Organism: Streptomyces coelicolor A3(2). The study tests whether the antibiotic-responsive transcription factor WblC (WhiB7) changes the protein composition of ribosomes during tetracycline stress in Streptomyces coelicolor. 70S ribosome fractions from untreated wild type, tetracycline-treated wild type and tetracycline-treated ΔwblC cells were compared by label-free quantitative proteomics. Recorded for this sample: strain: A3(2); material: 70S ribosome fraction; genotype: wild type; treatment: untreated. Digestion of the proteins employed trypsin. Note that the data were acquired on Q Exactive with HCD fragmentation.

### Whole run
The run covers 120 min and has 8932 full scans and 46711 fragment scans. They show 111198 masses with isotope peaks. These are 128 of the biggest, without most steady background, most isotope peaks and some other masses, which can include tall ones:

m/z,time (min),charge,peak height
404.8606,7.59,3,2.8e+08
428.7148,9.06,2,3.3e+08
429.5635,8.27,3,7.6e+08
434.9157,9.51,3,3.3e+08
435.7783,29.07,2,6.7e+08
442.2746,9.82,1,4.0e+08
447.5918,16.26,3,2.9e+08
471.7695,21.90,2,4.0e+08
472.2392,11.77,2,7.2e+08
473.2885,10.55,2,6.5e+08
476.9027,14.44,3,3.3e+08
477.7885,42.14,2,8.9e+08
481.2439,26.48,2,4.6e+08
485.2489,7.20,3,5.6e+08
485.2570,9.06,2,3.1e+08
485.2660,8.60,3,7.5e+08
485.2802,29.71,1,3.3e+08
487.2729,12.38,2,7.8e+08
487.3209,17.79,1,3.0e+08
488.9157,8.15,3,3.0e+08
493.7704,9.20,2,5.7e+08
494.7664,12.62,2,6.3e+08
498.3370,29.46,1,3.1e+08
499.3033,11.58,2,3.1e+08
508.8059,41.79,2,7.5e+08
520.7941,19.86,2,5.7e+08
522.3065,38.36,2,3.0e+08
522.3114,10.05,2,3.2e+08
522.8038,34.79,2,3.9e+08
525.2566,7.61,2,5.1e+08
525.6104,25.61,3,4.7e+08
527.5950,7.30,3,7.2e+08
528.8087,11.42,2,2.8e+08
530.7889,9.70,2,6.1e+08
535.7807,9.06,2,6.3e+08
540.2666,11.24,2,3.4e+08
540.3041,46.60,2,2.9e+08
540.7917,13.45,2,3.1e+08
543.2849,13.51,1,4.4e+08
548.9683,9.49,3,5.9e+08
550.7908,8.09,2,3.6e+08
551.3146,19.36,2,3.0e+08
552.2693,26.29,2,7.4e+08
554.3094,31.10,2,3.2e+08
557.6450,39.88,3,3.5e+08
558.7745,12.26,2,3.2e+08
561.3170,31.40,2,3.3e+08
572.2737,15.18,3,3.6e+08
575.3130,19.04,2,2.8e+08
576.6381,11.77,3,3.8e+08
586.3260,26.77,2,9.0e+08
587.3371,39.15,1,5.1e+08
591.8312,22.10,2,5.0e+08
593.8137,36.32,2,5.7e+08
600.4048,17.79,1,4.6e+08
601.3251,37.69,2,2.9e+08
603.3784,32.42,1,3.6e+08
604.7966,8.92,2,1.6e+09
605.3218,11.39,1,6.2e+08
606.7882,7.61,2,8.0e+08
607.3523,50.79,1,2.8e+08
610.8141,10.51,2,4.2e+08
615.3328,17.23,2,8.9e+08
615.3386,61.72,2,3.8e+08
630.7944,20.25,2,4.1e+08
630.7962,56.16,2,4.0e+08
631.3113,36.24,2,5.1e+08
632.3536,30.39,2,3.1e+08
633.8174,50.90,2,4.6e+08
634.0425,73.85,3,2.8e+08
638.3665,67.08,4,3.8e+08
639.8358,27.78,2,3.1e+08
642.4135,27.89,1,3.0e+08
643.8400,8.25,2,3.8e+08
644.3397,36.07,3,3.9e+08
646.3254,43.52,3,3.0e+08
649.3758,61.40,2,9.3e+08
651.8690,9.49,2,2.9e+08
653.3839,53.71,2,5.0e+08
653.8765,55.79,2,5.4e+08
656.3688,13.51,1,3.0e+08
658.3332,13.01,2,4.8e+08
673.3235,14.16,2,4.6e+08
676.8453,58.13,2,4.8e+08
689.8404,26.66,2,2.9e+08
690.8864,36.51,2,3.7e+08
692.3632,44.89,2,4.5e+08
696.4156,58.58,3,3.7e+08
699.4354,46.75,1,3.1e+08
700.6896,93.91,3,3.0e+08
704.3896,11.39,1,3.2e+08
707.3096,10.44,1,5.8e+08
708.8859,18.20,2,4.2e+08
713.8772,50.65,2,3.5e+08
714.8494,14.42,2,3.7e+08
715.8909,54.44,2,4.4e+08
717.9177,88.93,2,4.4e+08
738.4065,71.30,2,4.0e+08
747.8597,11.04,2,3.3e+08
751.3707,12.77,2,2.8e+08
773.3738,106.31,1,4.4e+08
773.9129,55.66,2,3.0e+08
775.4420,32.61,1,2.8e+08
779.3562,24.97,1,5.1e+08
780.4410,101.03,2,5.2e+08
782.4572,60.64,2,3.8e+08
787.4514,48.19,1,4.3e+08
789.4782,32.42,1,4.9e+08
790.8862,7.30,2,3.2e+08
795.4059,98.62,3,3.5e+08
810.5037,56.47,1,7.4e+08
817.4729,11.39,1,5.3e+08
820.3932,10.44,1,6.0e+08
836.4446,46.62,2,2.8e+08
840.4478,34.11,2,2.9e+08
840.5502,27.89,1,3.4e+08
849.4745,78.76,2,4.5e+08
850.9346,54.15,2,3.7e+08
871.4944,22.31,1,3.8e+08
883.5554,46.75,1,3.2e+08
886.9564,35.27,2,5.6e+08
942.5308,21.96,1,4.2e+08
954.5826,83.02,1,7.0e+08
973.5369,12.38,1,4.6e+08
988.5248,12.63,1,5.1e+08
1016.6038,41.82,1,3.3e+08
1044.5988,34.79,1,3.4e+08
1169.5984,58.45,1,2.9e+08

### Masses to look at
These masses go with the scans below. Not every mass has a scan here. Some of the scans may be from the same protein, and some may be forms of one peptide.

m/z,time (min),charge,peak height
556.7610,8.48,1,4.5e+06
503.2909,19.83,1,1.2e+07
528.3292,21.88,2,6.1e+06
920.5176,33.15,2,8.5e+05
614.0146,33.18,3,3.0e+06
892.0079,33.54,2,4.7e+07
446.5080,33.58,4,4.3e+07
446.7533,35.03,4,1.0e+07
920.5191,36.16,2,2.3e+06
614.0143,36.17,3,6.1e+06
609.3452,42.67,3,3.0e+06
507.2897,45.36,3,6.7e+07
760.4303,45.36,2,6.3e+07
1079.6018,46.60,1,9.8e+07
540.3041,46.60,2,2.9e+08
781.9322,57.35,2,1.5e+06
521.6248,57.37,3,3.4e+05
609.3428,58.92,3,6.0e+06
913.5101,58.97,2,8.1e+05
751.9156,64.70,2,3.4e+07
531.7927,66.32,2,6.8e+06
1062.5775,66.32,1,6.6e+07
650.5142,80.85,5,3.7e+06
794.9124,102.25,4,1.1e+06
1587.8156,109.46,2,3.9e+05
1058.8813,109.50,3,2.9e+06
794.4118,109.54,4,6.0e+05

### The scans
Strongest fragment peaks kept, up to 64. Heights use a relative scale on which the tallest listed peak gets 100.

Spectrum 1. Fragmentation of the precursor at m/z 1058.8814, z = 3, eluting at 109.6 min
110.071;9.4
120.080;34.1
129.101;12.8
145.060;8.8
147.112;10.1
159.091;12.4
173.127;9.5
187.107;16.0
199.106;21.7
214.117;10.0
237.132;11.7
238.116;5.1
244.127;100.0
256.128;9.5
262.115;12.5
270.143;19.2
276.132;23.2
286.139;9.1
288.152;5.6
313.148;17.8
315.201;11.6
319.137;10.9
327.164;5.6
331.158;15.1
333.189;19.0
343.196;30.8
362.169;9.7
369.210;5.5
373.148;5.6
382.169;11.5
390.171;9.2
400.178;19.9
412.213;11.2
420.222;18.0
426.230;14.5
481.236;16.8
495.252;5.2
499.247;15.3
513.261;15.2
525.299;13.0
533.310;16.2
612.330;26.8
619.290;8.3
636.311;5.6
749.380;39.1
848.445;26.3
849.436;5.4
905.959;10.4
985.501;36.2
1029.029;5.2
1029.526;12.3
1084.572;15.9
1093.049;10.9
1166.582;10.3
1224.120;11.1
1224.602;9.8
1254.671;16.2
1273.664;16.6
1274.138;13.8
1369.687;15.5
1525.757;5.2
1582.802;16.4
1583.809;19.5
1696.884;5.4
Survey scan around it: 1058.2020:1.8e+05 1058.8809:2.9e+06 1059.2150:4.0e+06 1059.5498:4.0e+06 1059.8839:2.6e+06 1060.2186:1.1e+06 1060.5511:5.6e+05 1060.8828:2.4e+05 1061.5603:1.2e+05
Peak identities:
m/z 147.112: y1 +K
m/z 333.189: y2 +W
m/z 420.222: y3 +S
m/z 533.310: y4 +L
m/z 749.380: y6 +SE
m/z 848.445: y7 +V
m/z 985.501: y8 +H
m/z 1084.572: y9 +V
m/z 1254.671: y11 +GL
m/z 1369.687: y12 +D
m/z 1582.802: y15 +GGV
m/z 905.959: y17^2 +DL
m/z 1029.029: y19^2 +FV
m/z 1093.049: y21^2 +GA
m/z 1166.582: y22^2 +F
m/z 145.060: b2 +SG
m/z 244.127: b3 +V
m/z 343.196: b4 +V
m/z 129.101: y1-H2O
m/z 412.213: b5-H2O
m/z 499.247: b6-H2O
m/z 612.330: b7-H2O
m/z 1029.526: b11-H2O
m/z 315.201: a4
m/z 187.107: internal VS
m/z 214.117: internal VN
m/z 237.132: internal VH
m/z 262.115: internal NF
m/z 270.143: internal SSI-H2O
m/z 276.132: internal FGA
m/z 286.139: internal DLG
m/z 288.152: internal SSI
m/z 319.137: internal NFG
m/z 362.169: internal FVD
m/z 390.171: internal NFGA
m/z 110.071: imm H
m/z 120.080: imm F
m/z 159.091: imm W
m/z 1583.809: y15 M+1
Leading candidate: SGVVSSIVNFGAFVDLGGVDGLVHVSELSWK (confident, 99%)
Protein: Small ribosomal subunit protein bS1 (rpsA, Q9S2K5)

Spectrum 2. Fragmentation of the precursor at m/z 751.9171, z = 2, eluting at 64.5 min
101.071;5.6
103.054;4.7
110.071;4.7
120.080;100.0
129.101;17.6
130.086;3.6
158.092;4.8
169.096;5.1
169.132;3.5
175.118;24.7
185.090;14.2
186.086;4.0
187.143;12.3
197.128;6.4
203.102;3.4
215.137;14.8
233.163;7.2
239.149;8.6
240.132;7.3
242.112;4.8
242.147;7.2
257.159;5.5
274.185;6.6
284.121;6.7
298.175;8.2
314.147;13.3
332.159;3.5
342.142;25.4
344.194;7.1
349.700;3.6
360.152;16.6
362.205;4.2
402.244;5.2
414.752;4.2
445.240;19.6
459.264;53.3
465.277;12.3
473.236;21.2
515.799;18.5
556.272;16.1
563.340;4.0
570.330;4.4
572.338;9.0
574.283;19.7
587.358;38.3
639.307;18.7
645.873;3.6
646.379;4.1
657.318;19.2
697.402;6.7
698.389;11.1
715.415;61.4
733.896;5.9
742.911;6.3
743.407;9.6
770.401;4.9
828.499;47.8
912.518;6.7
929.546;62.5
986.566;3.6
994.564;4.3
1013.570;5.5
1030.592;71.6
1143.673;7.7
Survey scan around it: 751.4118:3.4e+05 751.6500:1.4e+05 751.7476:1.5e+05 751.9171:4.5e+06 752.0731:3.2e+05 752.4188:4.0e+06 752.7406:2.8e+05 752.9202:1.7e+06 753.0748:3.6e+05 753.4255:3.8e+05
Peak identities:
m/z 175.118: y1 +R
m/z 274.185: y2 +V
m/z 402.244: y3 +Q
m/z 459.264: y4 +G
m/z 587.358: y5 +K
m/z 715.415: y6 +Q
m/z 828.499: y7 +L
m/z 414.752: y7^2
m/z 929.546: y8 +T
m/z 465.277: y8^2
m/z 1030.592: y9 +T
m/z 515.799: y9^2
m/z 1143.673: y10 +L
m/z 572.338: y10^2
m/z 645.873: y11^2 +F
m/z 360.152: b3 +(pyro)-QTF
m/z 473.236: b4 +L
m/z 574.283: b5 +T
m/z 158.092: y1-NH3
m/z 257.159: y2-NH3
m/z 570.330: y5-NH3
m/z 698.389: y6-NH3
m/z 349.700: y6-NH3^2
m/z 912.518: y8-NH3
m/z 1013.570: y9-NH3
m/z 563.340: y10-H2O^2
m/z 342.142: b3-H2O
m/z 556.272: b5-H2O
m/z 657.318: b6-H2O
m/z 770.401: b7-H2O
m/z 185.090: a2
m/z 332.159: a3
m/z 445.240: a4
m/z 742.911: parent-H2O^2
m/z 743.407: parent-NH3^2
m/z 186.086: internal GQ
m/z 187.143: internal LT-CO
m/z 197.128: internal LT-H2O
m/z 203.102: internal TT
m/z 215.137: internal LT
m/z 242.147: internal LQ
m/z 344.194: internal TFL-H2O
m/z 362.205: internal TFL
m/z 101.071: imm Q
m/z 120.080: imm F
m/z 646.379: y11^2 M+1
Leading candidate: (pyro)-QTFLTTLQKGQVR (confident, 99%)
Protein: Small ribosomal subunit protein bS1 (rpsA, Q9S2K5)

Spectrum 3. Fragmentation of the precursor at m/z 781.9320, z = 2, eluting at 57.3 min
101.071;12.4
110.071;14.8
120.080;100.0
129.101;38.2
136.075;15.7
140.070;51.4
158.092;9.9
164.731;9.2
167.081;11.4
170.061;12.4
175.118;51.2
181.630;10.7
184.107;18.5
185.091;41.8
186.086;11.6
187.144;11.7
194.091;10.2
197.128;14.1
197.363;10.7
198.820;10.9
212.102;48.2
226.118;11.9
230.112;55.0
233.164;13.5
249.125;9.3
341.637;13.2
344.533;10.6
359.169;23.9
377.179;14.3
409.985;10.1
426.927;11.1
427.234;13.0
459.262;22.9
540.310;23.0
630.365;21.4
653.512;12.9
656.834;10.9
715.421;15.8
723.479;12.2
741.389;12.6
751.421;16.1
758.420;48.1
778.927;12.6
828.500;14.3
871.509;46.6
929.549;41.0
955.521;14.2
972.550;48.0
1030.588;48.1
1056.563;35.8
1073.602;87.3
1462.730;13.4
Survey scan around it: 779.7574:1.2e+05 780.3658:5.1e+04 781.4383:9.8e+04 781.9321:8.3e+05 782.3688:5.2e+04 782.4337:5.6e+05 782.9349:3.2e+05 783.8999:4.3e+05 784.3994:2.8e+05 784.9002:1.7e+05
Peak identities:
m/z 175.118: y1 +R
m/z 459.262: y4 +GQV
m/z 630.365: y5 +K(carb)
m/z 758.420: y6 +Q
m/z 871.509: y7 +L
m/z 972.550: y8 +T
m/z 1073.602: y9 +T
m/z 230.112: b2 +QT
m/z 377.179: b3 +F
m/z 158.092: y1-NH3
m/z 741.389: y6-NH3
m/z 955.521: y8-NH3
m/z 1056.563: y9-NH3
m/z 212.102: b2-H2O
m/z 359.169: b3-H2O
m/z 101.071: a1
m/z 186.086: internal GQ
m/z 120.080: imm F
Leading candidate: QTFLTTLQK(carb)GQVR (probable, 90%)
Protein: Small ribosomal subunit protein bS1 (rpsA, Q9S2K5)

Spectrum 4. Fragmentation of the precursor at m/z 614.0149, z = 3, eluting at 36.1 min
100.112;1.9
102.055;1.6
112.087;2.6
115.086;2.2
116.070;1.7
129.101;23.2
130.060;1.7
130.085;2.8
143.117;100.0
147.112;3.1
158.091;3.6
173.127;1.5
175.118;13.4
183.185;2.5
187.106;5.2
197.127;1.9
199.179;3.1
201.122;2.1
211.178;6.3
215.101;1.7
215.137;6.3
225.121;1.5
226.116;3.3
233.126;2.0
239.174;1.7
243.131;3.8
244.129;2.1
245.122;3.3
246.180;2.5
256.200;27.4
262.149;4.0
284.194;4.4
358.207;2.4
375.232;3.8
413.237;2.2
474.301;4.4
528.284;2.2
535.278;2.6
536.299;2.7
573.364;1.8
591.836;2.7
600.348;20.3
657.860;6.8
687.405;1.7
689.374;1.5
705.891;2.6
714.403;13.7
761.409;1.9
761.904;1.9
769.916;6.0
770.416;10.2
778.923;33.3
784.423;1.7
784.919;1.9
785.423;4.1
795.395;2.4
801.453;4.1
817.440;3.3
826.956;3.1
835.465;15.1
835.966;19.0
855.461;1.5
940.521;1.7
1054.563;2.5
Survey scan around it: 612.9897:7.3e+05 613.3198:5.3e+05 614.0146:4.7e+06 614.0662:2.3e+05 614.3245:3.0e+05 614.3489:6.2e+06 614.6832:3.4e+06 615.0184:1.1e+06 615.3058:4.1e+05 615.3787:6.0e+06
Peak identities:
m/z 175.118: y1 +R
m/z 262.149: y2 +S
m/z 375.232: y3 +L
m/z 474.301: y4 +V
m/z 573.364: y5 +V
m/z 687.405: y6 +N
m/z 801.453: y7 +N
m/z 536.299: y9^2 +NR
m/z 600.348: y10^2 +K
m/z 657.860: y11^2 +D
m/z 714.403: y12^2 +L
m/z 778.923: y13^2 +E
m/z 835.465: y14^2 +I
m/z 284.194: b2 +(cam)-II
m/z 413.237: b3 +E
m/z 158.091: y1-NH3
m/z 245.122: y2-NH3
m/z 358.207: y3-NH3
m/z 784.423: y7-NH3
m/z 940.521: y8-NH3
m/z 1054.563: y9-NH3
m/z 591.836: y10-NH3^2
m/z 705.891: y12-NH3^2
m/z 769.916: y13-H2O^2
m/z 770.416: y13-NH3^2
m/z 826.956: y14-NH3^2
m/z 143.117: a1
m/z 256.200: a2
m/z 173.127: internal LS-CO
m/z 201.122: internal LS
m/z 215.137: internal IE-CO
m/z 225.121: internal IE-H2O
m/z 243.131: internal IE
m/z 244.129: internal DK
m/z 102.055: imm E
m/z 112.087: imm R-NH3
m/z 835.966: y14^2 M+1
Leading candidate: (cam)-IIELDKNRNNVVLSR (probable, 90%)
Protein: Small ribosomal subunit protein bS1 (rpsA, Q9S2K5)

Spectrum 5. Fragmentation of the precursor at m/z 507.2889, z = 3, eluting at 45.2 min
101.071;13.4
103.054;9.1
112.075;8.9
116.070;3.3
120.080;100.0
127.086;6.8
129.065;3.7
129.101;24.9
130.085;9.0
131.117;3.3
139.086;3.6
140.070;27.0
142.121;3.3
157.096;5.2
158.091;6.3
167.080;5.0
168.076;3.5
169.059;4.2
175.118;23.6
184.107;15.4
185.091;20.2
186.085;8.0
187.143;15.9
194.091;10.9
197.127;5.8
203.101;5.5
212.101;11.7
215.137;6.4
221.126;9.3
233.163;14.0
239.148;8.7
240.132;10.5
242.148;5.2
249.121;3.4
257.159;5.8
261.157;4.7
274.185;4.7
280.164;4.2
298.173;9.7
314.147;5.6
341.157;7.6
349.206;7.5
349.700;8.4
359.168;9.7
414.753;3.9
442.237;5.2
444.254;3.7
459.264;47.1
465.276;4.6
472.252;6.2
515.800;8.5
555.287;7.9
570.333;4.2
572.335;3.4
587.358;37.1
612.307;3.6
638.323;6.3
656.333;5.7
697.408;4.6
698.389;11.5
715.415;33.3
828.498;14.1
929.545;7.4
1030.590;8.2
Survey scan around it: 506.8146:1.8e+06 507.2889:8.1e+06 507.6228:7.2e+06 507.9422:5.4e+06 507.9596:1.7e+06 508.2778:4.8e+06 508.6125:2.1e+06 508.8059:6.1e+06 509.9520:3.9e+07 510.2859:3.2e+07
Against scan 2, this peptide measures about 17.03 Da heavier. Shared peaks include scan 2's y6, y7, y7^2, y8, y8^2, y9, y9^2 and y10^2.
Peak identities:
m/z 175.118: y1 +R
m/z 274.185: y2 +V
m/z 459.264: y4 +GQ
m/z 587.358: y5 +K
m/z 715.415: y6 +Q
m/z 828.498: y7 +L
m/z 414.753: y7^2
m/z 929.545: y8 +T
m/z 465.276: y8^2
m/z 1030.590: y9 +T
m/z 515.800: y9^2
m/z 572.335: y10^2 +L
m/z 158.091: y1-NH3
m/z 257.159: y2-NH3
m/z 442.237: y4-NH3
m/z 570.333: y5-NH3
m/z 698.389: y6-NH3
m/z 349.700: y6-NH3^2
m/z 212.101: b2-H2O
m/z 359.168: b3-H2O
m/z 472.252: b4-H2O
m/z 101.071: a1
m/z 185.091: internal TT-H2O
m/z 186.085: internal GQ
m/z 187.143: internal LT-CO
m/z 197.127: internal LT-H2O
m/z 203.101: internal TT
m/z 215.137: internal LT
m/z 221.126: internal TF-CO
m/z 233.163: internal FL-CO
m/z 242.148: internal LQ
m/z 249.121: internal TF
m/z 261.157: internal FL
m/z 120.080: imm F
Leading candidate: QTFLTTLQKGQVR (confident, 99%)
Protein: Small ribosomal subunit protein bS1 (rpsA, Q9S2K5)

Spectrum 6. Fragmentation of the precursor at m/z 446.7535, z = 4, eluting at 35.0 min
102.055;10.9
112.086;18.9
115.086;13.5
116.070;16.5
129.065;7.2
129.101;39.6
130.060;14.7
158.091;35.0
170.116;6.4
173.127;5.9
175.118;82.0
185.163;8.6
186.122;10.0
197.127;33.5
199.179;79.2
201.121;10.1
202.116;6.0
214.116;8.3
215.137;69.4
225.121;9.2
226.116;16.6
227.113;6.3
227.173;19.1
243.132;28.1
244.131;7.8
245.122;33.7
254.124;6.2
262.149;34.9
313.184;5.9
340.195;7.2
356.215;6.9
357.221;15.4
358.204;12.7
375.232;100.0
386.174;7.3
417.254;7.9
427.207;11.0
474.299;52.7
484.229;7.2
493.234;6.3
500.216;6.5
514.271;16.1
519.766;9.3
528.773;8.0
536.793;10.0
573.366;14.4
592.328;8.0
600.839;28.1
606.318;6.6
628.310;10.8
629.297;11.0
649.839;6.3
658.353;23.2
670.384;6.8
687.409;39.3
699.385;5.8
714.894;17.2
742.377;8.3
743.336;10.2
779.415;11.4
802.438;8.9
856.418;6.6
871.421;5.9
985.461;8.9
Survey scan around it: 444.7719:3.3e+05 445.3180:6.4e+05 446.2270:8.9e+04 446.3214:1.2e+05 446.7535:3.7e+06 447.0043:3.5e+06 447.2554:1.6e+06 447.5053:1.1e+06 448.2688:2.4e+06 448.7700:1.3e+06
Against scan 4, this peptide measures about 56.04 Da lighter. Shared peaks include that scan's y1, y2, y3, y4, y5 and y6.
Peak identities:
m/z 175.118: y1 +R
m/z 262.149: y2 +S
m/z 375.232: y3 +L
m/z 474.299: y4 +V
m/z 573.366: y5 +V
m/z 687.409: y6 +N
m/z 802.438: y7 +N(deam)
m/z 536.793: y9^2 +NR
m/z 600.839: y10^2 +K
m/z 658.353: y11^2 +D
m/z 714.894: y12^2 +L
m/z 779.415: y13^2 +E
m/z 227.173: b2 +II
m/z 356.215: b3 +E
m/z 606.318: b10^2
m/z 158.091: y1-NH3
m/z 245.122: y2-NH3
m/z 357.221: y3-H2O
m/z 670.384: y6-NH3
m/z 592.328: y10-NH3^2
m/z 649.839: y11-NH3^2
m/z 199.179: a2
m/z 173.127: internal LS-CO
m/z 186.122: internal NV-CO
m/z 201.121: internal LS
m/z 214.116: internal NV
m/z 215.137: internal IE-CO
m/z 225.121: internal IE-H2O
m/z 243.132: internal IE
m/z 313.184: internal NVV
m/z 386.174: internal NRN(deam)
m/z 500.216: internal NRN(deam)N
m/z 514.271: internal DKNR
m/z 102.055: imm E
m/z 112.086: imm R-NH3
Leading candidate: IIELDKNRN(deam)NVVLSR (possible, 60%); else IIELDKNRNN(deam)VVLSR (unlikely, 25%); else IIELDKN(deam)RNNVVLSR (unlikely, 10%)
Too few site-determining ions to place the modification firmly.
Protein: Small ribosomal subunit protein bS1 (rpsA, Q9S2K5)

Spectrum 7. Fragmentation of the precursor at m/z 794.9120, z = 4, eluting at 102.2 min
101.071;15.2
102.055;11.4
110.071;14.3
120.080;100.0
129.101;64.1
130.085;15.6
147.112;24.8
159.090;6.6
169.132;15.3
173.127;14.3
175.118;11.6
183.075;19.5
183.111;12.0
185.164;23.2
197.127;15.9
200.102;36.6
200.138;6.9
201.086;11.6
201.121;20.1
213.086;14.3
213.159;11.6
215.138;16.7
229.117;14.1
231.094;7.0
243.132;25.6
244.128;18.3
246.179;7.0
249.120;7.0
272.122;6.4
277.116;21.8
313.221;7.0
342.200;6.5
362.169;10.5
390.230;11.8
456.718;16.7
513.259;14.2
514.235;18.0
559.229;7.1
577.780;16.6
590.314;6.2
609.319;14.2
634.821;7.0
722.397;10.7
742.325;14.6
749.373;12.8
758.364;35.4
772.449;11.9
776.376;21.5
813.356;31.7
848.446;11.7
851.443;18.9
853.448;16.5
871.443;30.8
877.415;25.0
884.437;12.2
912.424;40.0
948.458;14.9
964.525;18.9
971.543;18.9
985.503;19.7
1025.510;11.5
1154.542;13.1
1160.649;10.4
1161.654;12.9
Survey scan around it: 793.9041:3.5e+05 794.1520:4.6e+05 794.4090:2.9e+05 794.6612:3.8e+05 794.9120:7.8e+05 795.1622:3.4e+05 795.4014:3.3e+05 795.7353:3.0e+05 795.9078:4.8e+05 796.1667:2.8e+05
Peak identities:
m/z 147.112: y1 +K
m/z 749.373: y6
m/z 848.446: y7 +V
m/z 985.503: y8 +H
m/z 244.128: b3 +SGV
m/z 129.101: y1-H2O
m/z 130.085: y1-NH3
m/z 102.055: imm E
m/z 110.071: imm H
m/z 120.080: imm F
m/z 159.090: imm W
Leading candidate: SGVVSSIVNFGAFVDLGGVDGLVHVSELSWK with an M+2 precursor (possible, 40%); else SGVVSSIVN(deam)FGAFVDLGGVDGLVHVSELSWK with an M+1 precursor (unlikely, 20%)
The 1 Da shift has two readings: isotope or deamidation.
Protein: Small ribosomal subunit protein bS1 (rpsA, Q9S2K5), if the peptide is right

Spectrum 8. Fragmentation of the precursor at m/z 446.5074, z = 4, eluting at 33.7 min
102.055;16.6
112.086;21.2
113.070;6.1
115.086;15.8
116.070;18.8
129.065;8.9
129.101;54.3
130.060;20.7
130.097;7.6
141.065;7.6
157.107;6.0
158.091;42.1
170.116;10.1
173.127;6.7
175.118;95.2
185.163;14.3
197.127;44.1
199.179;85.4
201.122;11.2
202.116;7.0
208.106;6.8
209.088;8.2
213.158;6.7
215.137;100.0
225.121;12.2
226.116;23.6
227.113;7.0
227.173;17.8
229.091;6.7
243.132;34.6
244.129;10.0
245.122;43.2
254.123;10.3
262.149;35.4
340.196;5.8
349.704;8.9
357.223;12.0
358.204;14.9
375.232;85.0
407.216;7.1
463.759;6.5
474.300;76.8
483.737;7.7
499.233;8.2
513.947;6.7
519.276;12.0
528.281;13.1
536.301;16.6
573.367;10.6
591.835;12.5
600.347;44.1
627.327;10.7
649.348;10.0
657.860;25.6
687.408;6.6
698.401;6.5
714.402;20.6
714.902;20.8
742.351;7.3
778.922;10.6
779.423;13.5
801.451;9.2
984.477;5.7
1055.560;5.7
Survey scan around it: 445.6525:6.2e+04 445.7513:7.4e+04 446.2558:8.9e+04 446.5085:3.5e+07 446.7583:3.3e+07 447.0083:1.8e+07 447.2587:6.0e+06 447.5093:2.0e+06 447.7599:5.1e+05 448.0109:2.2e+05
Against scan 4, this peptide measures about 57.02 Da lighter. The peaks in common include scan 4's y5, y6, y7, y9^2, y10^2, y11^2, y12^2 and y13^2. Moved by the same mass: scan 4's b2 to 227.173.
Peak identities:
m/z 175.118: y1 +R
m/z 262.149: y2 +S
m/z 375.232: y3 +L
m/z 474.300: y4 +V
m/z 573.367: y5 +V
m/z 687.408: y6 +N
m/z 801.451: y7 +N
m/z 536.301: y9^2 +NR
m/z 600.347: y10^2 +K
m/z 657.860: y11^2 +D
m/z 714.402: y12^2 +L
m/z 778.922: y13^2 +E
m/z 227.173: b2 +II
m/z 157.107: y1-H2O
m/z 158.091: y1-NH3
m/z 245.122: y2-NH3
m/z 357.223: y3-H2O
m/z 358.204: y3-NH3
m/z 591.835: y10-NH3^2
m/z 649.348: y11-NH3^2
m/z 199.179: a2
m/z 173.127: internal LS-CO
m/z 185.163: internal VL-CO
m/z 201.122: internal LS
m/z 213.158: internal VL
m/z 215.137: internal IE-CO
m/z 225.121: internal IE-H2O
m/z 229.091: internal NN
m/z 243.132: internal IE
m/z 244.129: internal DK
m/z 499.233: internal NRNN
m/z 102.055: imm E
m/z 112.086: imm R-NH3
m/z 714.902: y12^2 M+1
m/z 779.423: y13^2 M+1
Leading candidate: IIELDKNRNNVVLSR (confident, 99%)
Protein: Small ribosomal subunit protein bS1 (rpsA, Q9S2K5)

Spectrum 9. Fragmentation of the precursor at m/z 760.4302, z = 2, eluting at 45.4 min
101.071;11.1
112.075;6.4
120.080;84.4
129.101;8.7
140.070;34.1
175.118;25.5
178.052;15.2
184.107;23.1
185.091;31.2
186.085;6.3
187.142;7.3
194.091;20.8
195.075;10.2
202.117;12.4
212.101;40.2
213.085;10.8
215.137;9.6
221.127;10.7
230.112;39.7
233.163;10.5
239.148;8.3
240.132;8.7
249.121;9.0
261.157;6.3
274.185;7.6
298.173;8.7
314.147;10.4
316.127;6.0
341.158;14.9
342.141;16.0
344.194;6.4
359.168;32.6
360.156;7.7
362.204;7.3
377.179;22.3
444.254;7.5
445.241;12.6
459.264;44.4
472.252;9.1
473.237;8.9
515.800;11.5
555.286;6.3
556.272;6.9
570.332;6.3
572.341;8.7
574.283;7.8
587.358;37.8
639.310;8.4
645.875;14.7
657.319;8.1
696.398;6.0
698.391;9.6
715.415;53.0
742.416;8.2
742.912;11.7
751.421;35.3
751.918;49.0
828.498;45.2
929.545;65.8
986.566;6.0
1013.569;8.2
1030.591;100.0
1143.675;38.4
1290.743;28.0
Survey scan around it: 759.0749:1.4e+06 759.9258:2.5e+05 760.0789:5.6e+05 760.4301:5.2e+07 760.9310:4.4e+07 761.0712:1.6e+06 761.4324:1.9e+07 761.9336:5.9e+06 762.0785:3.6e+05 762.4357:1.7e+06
Same neutral mass as scan 5, in a different charge state and at about the same time. The peaks in common include scan 5's y4, y5, y6, y7, y8, y9, y9^2 and y10^2.
Peak identities:
m/z 175.118: y1 +R
m/z 274.185: y2 +V
m/z 459.264: y4 +GQ
m/z 587.358: y5 +K
m/z 715.415: y6 +Q
m/z 828.498: y7 +L
m/z 929.545: y8 +T
m/z 1030.591: y9 +T
m/z 515.800: y9^2
m/z 1143.675: y10 +L
m/z 572.341: y10^2
m/z 1290.743: y11 +F
m/z 645.875: y11^2
m/z 696.398: y12^2 +T
m/z 230.112: b2 +QT
m/z 377.179: b3 +F
m/z 570.332: y5-NH3
m/z 698.391: y6-NH3
m/z 1013.569: y9-NH3
m/z 212.101: b2-H2O
m/z 213.085: b2-NH3
m/z 359.168: b3-H2O
m/z 360.156: b3-NH3
m/z 472.252: b4-H2O
m/z 473.237: b4-NH3
m/z 574.283: b5-NH3
m/z 101.071: a1
m/z 202.117: a2
m/z 751.421: parent-H2O^2
m/z 751.918: parent-NH3^2
m/z 186.085: internal GQ
m/z 187.142: internal LT-CO
m/z 215.137: internal LT
m/z 221.127: internal TF-CO
m/z 233.163: internal FL-CO
m/z 249.121: internal TF
m/z 261.157: internal FL
m/z 344.194: internal TFL-H2O
m/z 362.204: internal TFL
m/z 120.080: imm F
Leading candidate: QTFLTTLQKGQVR (confident, 99%)
Protein: Small ribosomal subunit protein bS1 (rpsA, Q9S2K5)

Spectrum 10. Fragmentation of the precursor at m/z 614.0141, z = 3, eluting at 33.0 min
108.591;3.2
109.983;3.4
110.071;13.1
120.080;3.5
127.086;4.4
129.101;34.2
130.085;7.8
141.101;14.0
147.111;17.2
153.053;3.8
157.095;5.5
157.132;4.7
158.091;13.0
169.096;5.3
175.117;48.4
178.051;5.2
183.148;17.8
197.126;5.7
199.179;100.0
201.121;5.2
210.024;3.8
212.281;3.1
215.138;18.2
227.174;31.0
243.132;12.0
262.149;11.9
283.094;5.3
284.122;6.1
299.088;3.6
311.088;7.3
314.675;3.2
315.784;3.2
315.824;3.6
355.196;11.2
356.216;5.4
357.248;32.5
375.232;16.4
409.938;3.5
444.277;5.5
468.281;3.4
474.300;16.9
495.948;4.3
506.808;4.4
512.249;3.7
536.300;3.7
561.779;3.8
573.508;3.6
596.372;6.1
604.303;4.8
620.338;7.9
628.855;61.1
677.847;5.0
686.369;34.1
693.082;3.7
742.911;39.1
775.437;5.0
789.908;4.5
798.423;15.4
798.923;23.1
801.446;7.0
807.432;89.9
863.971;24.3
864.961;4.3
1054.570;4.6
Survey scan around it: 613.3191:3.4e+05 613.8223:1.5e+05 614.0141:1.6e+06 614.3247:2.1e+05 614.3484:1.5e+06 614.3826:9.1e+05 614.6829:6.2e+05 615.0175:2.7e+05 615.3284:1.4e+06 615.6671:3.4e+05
The same precursor as scan 4, but 3 min earlier. A modification may sit on another residue here, which would move the fragments between the two sites. Recurring here: that scan's y1, y2, y3, y4, y7 and y9^2.
Peak identities:
m/z 175.117: y1 +R
m/z 262.149: y2 +S
m/z 375.232: y3 +L
m/z 474.300: y4 +V
m/z 801.446: y7 +NNV
m/z 536.300: y9^2 +NR
m/z 628.855: y10^2 +K(cam)
m/z 686.369: y11^2 +D
m/z 742.911: y12^2 +L
m/z 807.432: y13^2 +E
m/z 863.971: y14^2 +I
m/z 227.174: b2 +II
m/z 356.216: b3 +E
m/z 158.091: y1-NH3
m/z 1054.570: y9-NH3
m/z 620.338: y10-NH3^2
m/z 798.423: y13-H2O^2
m/z 798.923: y13-NH3^2
m/z 199.179: a2
m/z 201.121: internal LS
m/z 215.138: internal IE-CO
m/z 243.132: internal IE
Leading candidate: IIELDK(cam)NRNNVVLSR (probable, 90%)
Protein: Small ribosomal subunit protein bS1 (rpsA, Q9S2K5)

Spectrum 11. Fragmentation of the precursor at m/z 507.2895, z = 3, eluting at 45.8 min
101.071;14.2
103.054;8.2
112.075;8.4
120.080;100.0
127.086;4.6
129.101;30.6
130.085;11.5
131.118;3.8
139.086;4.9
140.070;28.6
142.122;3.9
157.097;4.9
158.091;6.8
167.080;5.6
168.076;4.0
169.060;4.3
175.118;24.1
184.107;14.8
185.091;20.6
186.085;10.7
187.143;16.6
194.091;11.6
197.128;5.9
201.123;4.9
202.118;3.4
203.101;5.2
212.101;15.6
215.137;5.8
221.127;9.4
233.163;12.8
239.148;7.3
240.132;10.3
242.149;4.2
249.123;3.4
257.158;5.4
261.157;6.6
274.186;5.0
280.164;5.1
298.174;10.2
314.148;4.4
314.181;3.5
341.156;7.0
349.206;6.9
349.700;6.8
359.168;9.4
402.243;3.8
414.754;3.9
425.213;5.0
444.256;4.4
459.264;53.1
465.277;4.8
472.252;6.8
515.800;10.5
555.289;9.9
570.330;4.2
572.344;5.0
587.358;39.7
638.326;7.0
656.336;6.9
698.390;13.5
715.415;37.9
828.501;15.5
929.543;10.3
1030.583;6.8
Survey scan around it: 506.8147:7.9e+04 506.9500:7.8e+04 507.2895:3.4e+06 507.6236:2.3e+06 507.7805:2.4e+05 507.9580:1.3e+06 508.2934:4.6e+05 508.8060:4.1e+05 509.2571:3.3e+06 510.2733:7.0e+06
Same neutral mass as scan 9, in a different charge state and at about the same time. Recurring here: that scan's y4, y5, y6, y7, y8, y9, y9^2 and y10^2.
Peak identities:
m/z 175.118: y1 +R
m/z 274.186: y2 +V
m/z 402.243: y3 +Q
m/z 459.264: y4 +G
m/z 587.358: y5 +K
m/z 715.415: y6 +Q
m/z 828.501: y7 +L
m/z 414.754: y7^2
m/z 929.543: y8 +T
m/z 465.277: y8^2
m/z 1030.583: y9 +T
m/z 515.800: y9^2
m/z 572.344: y10^2 +L
m/z 158.091: y1-NH3
m/z 257.158: y2-NH3
m/z 570.330: y5-NH3
m/z 698.390: y6-NH3
m/z 349.700: y6-NH3^2
m/z 212.101: b2-H2O
m/z 359.168: b3-H2O
m/z 472.252: b4-H2O
m/z 101.071: a1
m/z 202.118: a2
m/z 185.091: internal TT-H2O
m/z 186.085: internal GQ
m/z 187.143: internal LT-CO
m/z 197.128: internal LT-H2O
m/z 203.101: internal TT
m/z 215.137: internal LT
m/z 221.127: internal TF-CO
m/z 233.163: internal FL-CO
m/z 242.149: internal LQ
m/z 249.123: internal TF
m/z 261.157: internal FL
m/z 314.181: internal QKG
m/z 120.080: imm F
Leading candidate: QTFLTTLQKGQVR (confident, 99%)
Protein: Small ribosomal subunit protein bS1 (rpsA, Q9S2K5)

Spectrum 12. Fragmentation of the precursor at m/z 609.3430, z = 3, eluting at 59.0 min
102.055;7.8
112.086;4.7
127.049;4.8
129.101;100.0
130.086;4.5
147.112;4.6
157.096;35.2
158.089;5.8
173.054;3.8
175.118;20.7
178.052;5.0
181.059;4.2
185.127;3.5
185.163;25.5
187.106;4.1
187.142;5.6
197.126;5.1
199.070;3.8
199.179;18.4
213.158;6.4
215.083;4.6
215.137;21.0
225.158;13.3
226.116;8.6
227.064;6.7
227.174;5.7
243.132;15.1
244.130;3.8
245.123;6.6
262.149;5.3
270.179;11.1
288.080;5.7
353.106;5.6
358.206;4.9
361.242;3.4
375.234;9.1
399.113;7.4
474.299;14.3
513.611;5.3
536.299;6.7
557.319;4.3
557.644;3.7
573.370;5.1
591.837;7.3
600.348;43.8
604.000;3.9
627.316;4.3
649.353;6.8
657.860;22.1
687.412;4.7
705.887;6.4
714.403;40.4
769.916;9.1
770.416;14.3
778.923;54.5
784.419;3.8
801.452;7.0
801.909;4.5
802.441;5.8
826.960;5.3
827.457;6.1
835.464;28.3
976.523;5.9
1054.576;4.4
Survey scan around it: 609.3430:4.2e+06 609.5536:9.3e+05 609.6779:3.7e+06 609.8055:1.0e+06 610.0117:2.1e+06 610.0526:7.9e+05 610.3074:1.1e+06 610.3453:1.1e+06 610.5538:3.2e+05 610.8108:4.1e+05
Against scan 10, the neutral mass is about 14.01 Da lighter. Recurring here: scan 10's y1, y2, y3, y4, y7 and y9^2.
Peak identities:
m/z 175.118: y1 +R
m/z 262.149: y2 +S
m/z 375.234: y3 +L
m/z 474.299: y4 +V
m/z 573.370: y5 +V
m/z 687.412: y6 +N
m/z 801.452: y7 +N
m/z 536.299: y9^2 +NR
m/z 600.348: y10^2 +K
m/z 657.860: y11^2 +D
m/z 714.403: y12^2 +L
m/z 778.923: y13^2 +E
m/z 835.464: y14^2 +I
m/z 157.096: b1 +(carb)-I
m/z 270.179: b2 +I
m/z 158.089: y1-NH3
m/z 245.123: y2-NH3
m/z 358.206: y3-NH3
m/z 784.419: y7-NH3
m/z 1054.576: y9-NH3
m/z 591.837: y10-NH3^2
m/z 649.353: y11-NH3^2
m/z 705.887: y12-NH3^2
m/z 769.916: y13-H2O^2
m/z 770.416: y13-NH3^2
m/z 129.101: a1
m/z 185.163: internal VL-CO
m/z 213.158: internal VL
m/z 215.137: internal IE-CO
m/z 243.132: internal IE
m/z 102.055: imm E
m/z 112.086: imm R-NH3
Leading candidate: (carb)-IIELDKNRNNVVLSR (probable, 90%)
Protein: Small ribosomal subunit protein bS1 (rpsA, Q9S2K5)

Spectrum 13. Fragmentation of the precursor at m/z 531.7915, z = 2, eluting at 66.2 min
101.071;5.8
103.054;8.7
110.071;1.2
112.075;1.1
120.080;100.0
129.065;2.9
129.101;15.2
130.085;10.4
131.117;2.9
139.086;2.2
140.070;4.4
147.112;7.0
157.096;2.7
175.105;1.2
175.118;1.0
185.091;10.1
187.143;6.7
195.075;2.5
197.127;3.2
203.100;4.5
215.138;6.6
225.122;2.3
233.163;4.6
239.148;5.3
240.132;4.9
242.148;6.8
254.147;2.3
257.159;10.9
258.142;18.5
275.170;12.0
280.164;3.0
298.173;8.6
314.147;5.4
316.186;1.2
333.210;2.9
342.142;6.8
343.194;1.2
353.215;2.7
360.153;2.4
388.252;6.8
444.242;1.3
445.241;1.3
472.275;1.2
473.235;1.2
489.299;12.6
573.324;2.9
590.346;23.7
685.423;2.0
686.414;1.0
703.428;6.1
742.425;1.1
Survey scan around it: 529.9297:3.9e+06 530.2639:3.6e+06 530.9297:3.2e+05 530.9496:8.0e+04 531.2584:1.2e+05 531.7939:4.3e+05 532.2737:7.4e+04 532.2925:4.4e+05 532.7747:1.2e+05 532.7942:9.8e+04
Against scan 2, this peptide measures about 440.25 Da lighter. Recurring here: that scan's b3 and b4. Shifted by that mass: that scan's y5 to 147.112 (y1 here), y6 to 275.170 (y2 here), y7 to 388.252 (y3 here), y8 to 489.299 (y4 here), y9 to 590.346 (y5 here).
Peak identities:
m/z 147.112: y1 +K
m/z 275.170: y2 +Q
m/z 388.252: y3 +L
m/z 489.299: y4 +T
m/z 590.346: y5 +T
m/z 703.428: y6 +L
m/z 360.153: b3 +(pyro)-QTF
m/z 473.235: b4 +L
m/z 129.101: y1-H2O
m/z 130.085: y1-NH3
m/z 257.159: y2-H2O
m/z 258.142: y2-NH3
m/z 472.275: y4-NH3
m/z 573.324: y5-NH3
m/z 685.423: y6-H2O
m/z 195.075: b2-H2O
m/z 342.142: b3-H2O
m/z 185.091: a2
m/z 445.241: a4
m/z 175.105: internal TT-CO
m/z 187.143: internal LT-CO
m/z 197.127: internal LT-H2O
m/z 203.100: internal TT
m/z 215.138: internal LT
m/z 242.148: internal LQ
m/z 298.173: internal LTT-H2O
m/z 316.186: internal LTT
m/z 343.194: internal TLQ
m/z 444.242: internal TTLQ
m/z 101.071: imm Q
m/z 120.080: imm F
Leading candidate: (pyro)-QTFLTTLQK (confident, 99%)
Protein: Small ribosomal subunit protein bS1 (rpsA, Q9S2K5)

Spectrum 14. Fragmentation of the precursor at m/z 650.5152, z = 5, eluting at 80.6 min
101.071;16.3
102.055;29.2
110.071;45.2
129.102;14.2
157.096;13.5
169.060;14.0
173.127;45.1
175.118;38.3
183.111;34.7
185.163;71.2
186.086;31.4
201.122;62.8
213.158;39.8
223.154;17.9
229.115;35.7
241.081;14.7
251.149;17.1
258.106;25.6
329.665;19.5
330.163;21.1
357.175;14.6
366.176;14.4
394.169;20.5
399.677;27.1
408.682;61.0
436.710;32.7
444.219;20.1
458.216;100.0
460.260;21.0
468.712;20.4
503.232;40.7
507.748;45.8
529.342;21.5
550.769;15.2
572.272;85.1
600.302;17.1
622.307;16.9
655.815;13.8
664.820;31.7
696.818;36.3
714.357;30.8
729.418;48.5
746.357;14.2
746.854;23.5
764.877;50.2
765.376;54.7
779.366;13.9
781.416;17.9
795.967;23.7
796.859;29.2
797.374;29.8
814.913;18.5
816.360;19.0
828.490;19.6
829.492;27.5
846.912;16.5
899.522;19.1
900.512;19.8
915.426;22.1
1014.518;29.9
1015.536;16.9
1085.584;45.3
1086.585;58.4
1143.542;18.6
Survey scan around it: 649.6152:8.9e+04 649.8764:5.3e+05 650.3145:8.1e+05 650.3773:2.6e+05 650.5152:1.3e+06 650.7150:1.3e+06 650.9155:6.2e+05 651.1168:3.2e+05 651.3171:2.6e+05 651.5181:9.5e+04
Peak identities:
m/z 175.118: y1 +R
m/z 460.260: y3 +RE
m/z 468.712: y7^2
m/z 696.818: y11^2
m/z 746.357: y12^2 +V
m/z 251.149: b2 +HI
m/z 366.176: b3 +D
m/z 503.232: b4 +H
m/z 816.360: b7 +PSE
m/z 408.682: b7^2
m/z 915.426: b8 +V
m/z 458.216: b8^2
m/z 507.748: b9^2 +V
m/z 1143.542: b10 +E
m/z 572.272: b10^2
m/z 714.357: b13^2 +VGQ
m/z 436.710: y7-CH4SO^2
m/z 664.820: y11-CH4SO^2
m/z 399.677: b7-H2O^2
m/z 223.154: a2
m/z 330.163: internal EVT
m/z 357.175: internal QEV
m/z 101.071: imm Q
m/z 102.055: imm E
m/z 110.071: imm H
m/z 746.854: y12^2 M+1
Leading candidate: HIDHPSEVVEVGQEVTVEVLDVDM(ox)DRER with an M+1 precursor (probable, 90%)
Protein: Small ribosomal subunit protein bS1 (rpsA, Q9S2K5)

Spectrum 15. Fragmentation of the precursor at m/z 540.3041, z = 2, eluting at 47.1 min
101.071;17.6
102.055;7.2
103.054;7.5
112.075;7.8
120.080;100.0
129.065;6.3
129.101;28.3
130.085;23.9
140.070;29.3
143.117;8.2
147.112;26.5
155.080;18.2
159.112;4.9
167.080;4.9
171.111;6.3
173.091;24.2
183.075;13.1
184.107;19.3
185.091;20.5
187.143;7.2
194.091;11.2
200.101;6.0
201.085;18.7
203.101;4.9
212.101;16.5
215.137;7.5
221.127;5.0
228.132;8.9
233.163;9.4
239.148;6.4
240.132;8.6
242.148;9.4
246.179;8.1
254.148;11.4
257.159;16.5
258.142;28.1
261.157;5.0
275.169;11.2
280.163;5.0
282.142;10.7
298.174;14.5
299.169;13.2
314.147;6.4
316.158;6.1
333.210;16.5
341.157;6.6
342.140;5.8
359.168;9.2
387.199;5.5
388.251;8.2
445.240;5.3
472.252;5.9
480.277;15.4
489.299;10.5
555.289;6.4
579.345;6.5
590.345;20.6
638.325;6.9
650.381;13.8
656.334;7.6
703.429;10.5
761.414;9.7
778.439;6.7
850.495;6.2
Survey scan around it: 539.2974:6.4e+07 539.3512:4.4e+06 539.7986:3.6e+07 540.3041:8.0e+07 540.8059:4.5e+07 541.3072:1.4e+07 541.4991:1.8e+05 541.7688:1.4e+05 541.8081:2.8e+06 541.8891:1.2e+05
Relative to scan 13, the neutral mass is about 17.03 Da heavier. The peaks in common include scan 13's y1, y2, y3, y4, y5 and y6.
Peak identities:
m/z 147.112: y1 +K
m/z 275.169: y2 +Q
m/z 388.251: y3 +L
m/z 489.299: y4 +T
m/z 590.345: y5 +T
m/z 703.429: y6 +L
m/z 850.495: y7 +F
m/z 129.101: y1-H2O
m/z 130.085: y1-NH3
m/z 257.159: y2-H2O
m/z 258.142: y2-NH3
m/z 212.101: b2-H2O
m/z 359.168: b3-H2O
m/z 472.252: b4-H2O
m/z 101.071: a1
m/z 120.080: imm F
Leading candidate: QTFLTTLQK (confident, 99%)
Protein: Small ribosomal subunit protein bS1 (rpsA, Q9S2K5)
Apparently also in the isolation window: EAVQAVFSVK (2+), giving b2 201.085, y2 246.179, y3 333.210, y4 480.277, y5 579.345, y6 650.381, y7 778.439

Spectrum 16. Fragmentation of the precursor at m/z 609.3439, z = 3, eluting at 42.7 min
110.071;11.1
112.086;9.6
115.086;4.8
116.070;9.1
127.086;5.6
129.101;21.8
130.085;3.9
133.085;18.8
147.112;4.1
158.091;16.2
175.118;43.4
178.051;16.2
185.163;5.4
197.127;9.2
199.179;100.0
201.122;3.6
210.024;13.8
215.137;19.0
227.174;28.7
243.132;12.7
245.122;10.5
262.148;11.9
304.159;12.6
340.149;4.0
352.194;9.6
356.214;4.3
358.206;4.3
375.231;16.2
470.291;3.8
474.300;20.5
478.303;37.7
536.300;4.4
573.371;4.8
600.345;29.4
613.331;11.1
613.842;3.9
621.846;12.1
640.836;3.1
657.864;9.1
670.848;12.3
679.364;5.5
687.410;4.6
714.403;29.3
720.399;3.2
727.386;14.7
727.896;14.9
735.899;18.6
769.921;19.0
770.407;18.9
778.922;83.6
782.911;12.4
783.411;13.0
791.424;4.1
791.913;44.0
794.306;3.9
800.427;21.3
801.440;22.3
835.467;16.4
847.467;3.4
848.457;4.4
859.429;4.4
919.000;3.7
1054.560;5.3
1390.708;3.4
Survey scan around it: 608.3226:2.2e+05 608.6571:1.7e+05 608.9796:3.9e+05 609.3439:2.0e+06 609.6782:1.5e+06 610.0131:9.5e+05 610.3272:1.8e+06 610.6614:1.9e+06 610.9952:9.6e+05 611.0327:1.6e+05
The same precursor as scan 12, but 16 min earlier. A modification may sit on another residue here, which would move the fragments between the two sites. Recurring here: scan 12's y1, y2, y3, y4, y5, y6, y7 and y9^2.
Peak identities:
m/z 175.118: y1 +R
m/z 262.148: y2 +S
m/z 375.231: y3 +L
m/z 474.300: y4 +V
m/z 573.371: y5 +V
m/z 687.410: y6 +N
m/z 801.440: y7 +N
m/z 536.300: y9^2 +NR
m/z 621.846: y10^2 +K(carb)
m/z 679.364: y11^2 +D
m/z 735.899: y12^2 +L
m/z 800.427: y13^2 +E
m/z 227.174: b2 +II
m/z 356.214: b3 +E
m/z 158.091: y1-NH3
m/z 245.122: y2-NH3
m/z 358.206: y3-NH3
m/z 1054.560: y9-NH3
m/z 613.331: y10-NH3^2
m/z 670.848: y11-NH3^2
m/z 727.386: y12-NH3^2
m/z 791.424: y13-H2O^2
m/z 791.913: y13-NH3^2
m/z 848.457: y14-NH3^2
m/z 199.179: a2
m/z 201.122: internal LS
m/z 215.137: internal IE-CO
m/z 243.132: internal IE
m/z 112.086: imm R-NH3
Leading candidate: IIELDK(carb)NRNNVVLSR (possible, 55%); else (carb)-IIELDKNRNNVVLSR (unlikely, 30%)
Too few site-determining ions to place the modification firmly.
Protein: Small ribosomal subunit protein bS1 (rpsA, Q9S2K5)

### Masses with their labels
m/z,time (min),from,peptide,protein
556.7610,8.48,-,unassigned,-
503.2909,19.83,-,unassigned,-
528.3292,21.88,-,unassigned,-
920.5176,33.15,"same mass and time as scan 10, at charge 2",IIELDK(cam)NRNNVVLSR,rpsA
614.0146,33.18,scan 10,IIELDK(cam)NRNNVVLSR,rpsA
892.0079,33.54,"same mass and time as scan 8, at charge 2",IIELDKNRNNVVLSR,rpsA
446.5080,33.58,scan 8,IIELDKNRNNVVLSR,rpsA
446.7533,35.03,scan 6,IIELDKNRN(deam)NVVLSR (site uncertain),rpsA
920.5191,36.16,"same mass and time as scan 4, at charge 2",(cam)-IIELDKNRNNVVLSR,rpsA
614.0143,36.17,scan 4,(cam)-IIELDKNRNNVVLSR,rpsA
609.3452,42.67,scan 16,IIELDK(carb)NRNNVVLSR (site uncertain),rpsA
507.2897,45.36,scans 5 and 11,QTFLTTLQKGQVR,rpsA
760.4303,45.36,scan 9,QTFLTTLQKGQVR,rpsA
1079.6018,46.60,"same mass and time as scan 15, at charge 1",QTFLTTLQK,rpsA
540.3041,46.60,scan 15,QTFLTTLQK,rpsA
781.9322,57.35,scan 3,QTFLTTLQK(carb)GQVR,rpsA
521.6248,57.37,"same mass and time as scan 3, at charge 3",QTFLTTLQK(carb)GQVR,rpsA
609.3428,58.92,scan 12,(carb)-IIELDKNRNNVVLSR,rpsA
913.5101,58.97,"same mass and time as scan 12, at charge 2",(carb)-IIELDKNRNNVVLSR,rpsA
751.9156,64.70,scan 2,(pyro)-QTFLTTLQKGQVR,rpsA
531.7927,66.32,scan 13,(pyro)-QTFLTTLQK,rpsA
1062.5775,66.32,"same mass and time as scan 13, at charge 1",(pyro)-QTFLTTLQK,rpsA
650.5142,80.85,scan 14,HIDHPSEVVEVGQEVTVEVLDVDM(ox)DRER with an M+1 precursor,rpsA
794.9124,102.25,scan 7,SGVVSSIVNFGAFVDLGGVDGLVHVSELSWK with an M+2 precursor (only a guess),"rpsA, if the peptide is right"
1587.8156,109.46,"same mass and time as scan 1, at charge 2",SGVVSSIVNFGAFVDLGGVDGLVHVSELSWK,rpsA
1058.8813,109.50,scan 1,SGVVSSIVNFGAFVDLGGVDGLVHVSELSWK,rpsA
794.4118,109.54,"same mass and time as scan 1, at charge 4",SGVVSSIVNFGAFVDLGGVDGLVHVSELSWK,rpsA

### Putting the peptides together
- Scans 1, 2, 3, 4, 5, 6, 8, 9, 10, 11, 12, 13, 14, 15 and 16: 5 peptides of Small ribosomal subunit protein bS1 (rpsA, Q9S2K5). These scans cover residues 176-190 and 203-274 of its 502 residues. Scan 7 may belong here too.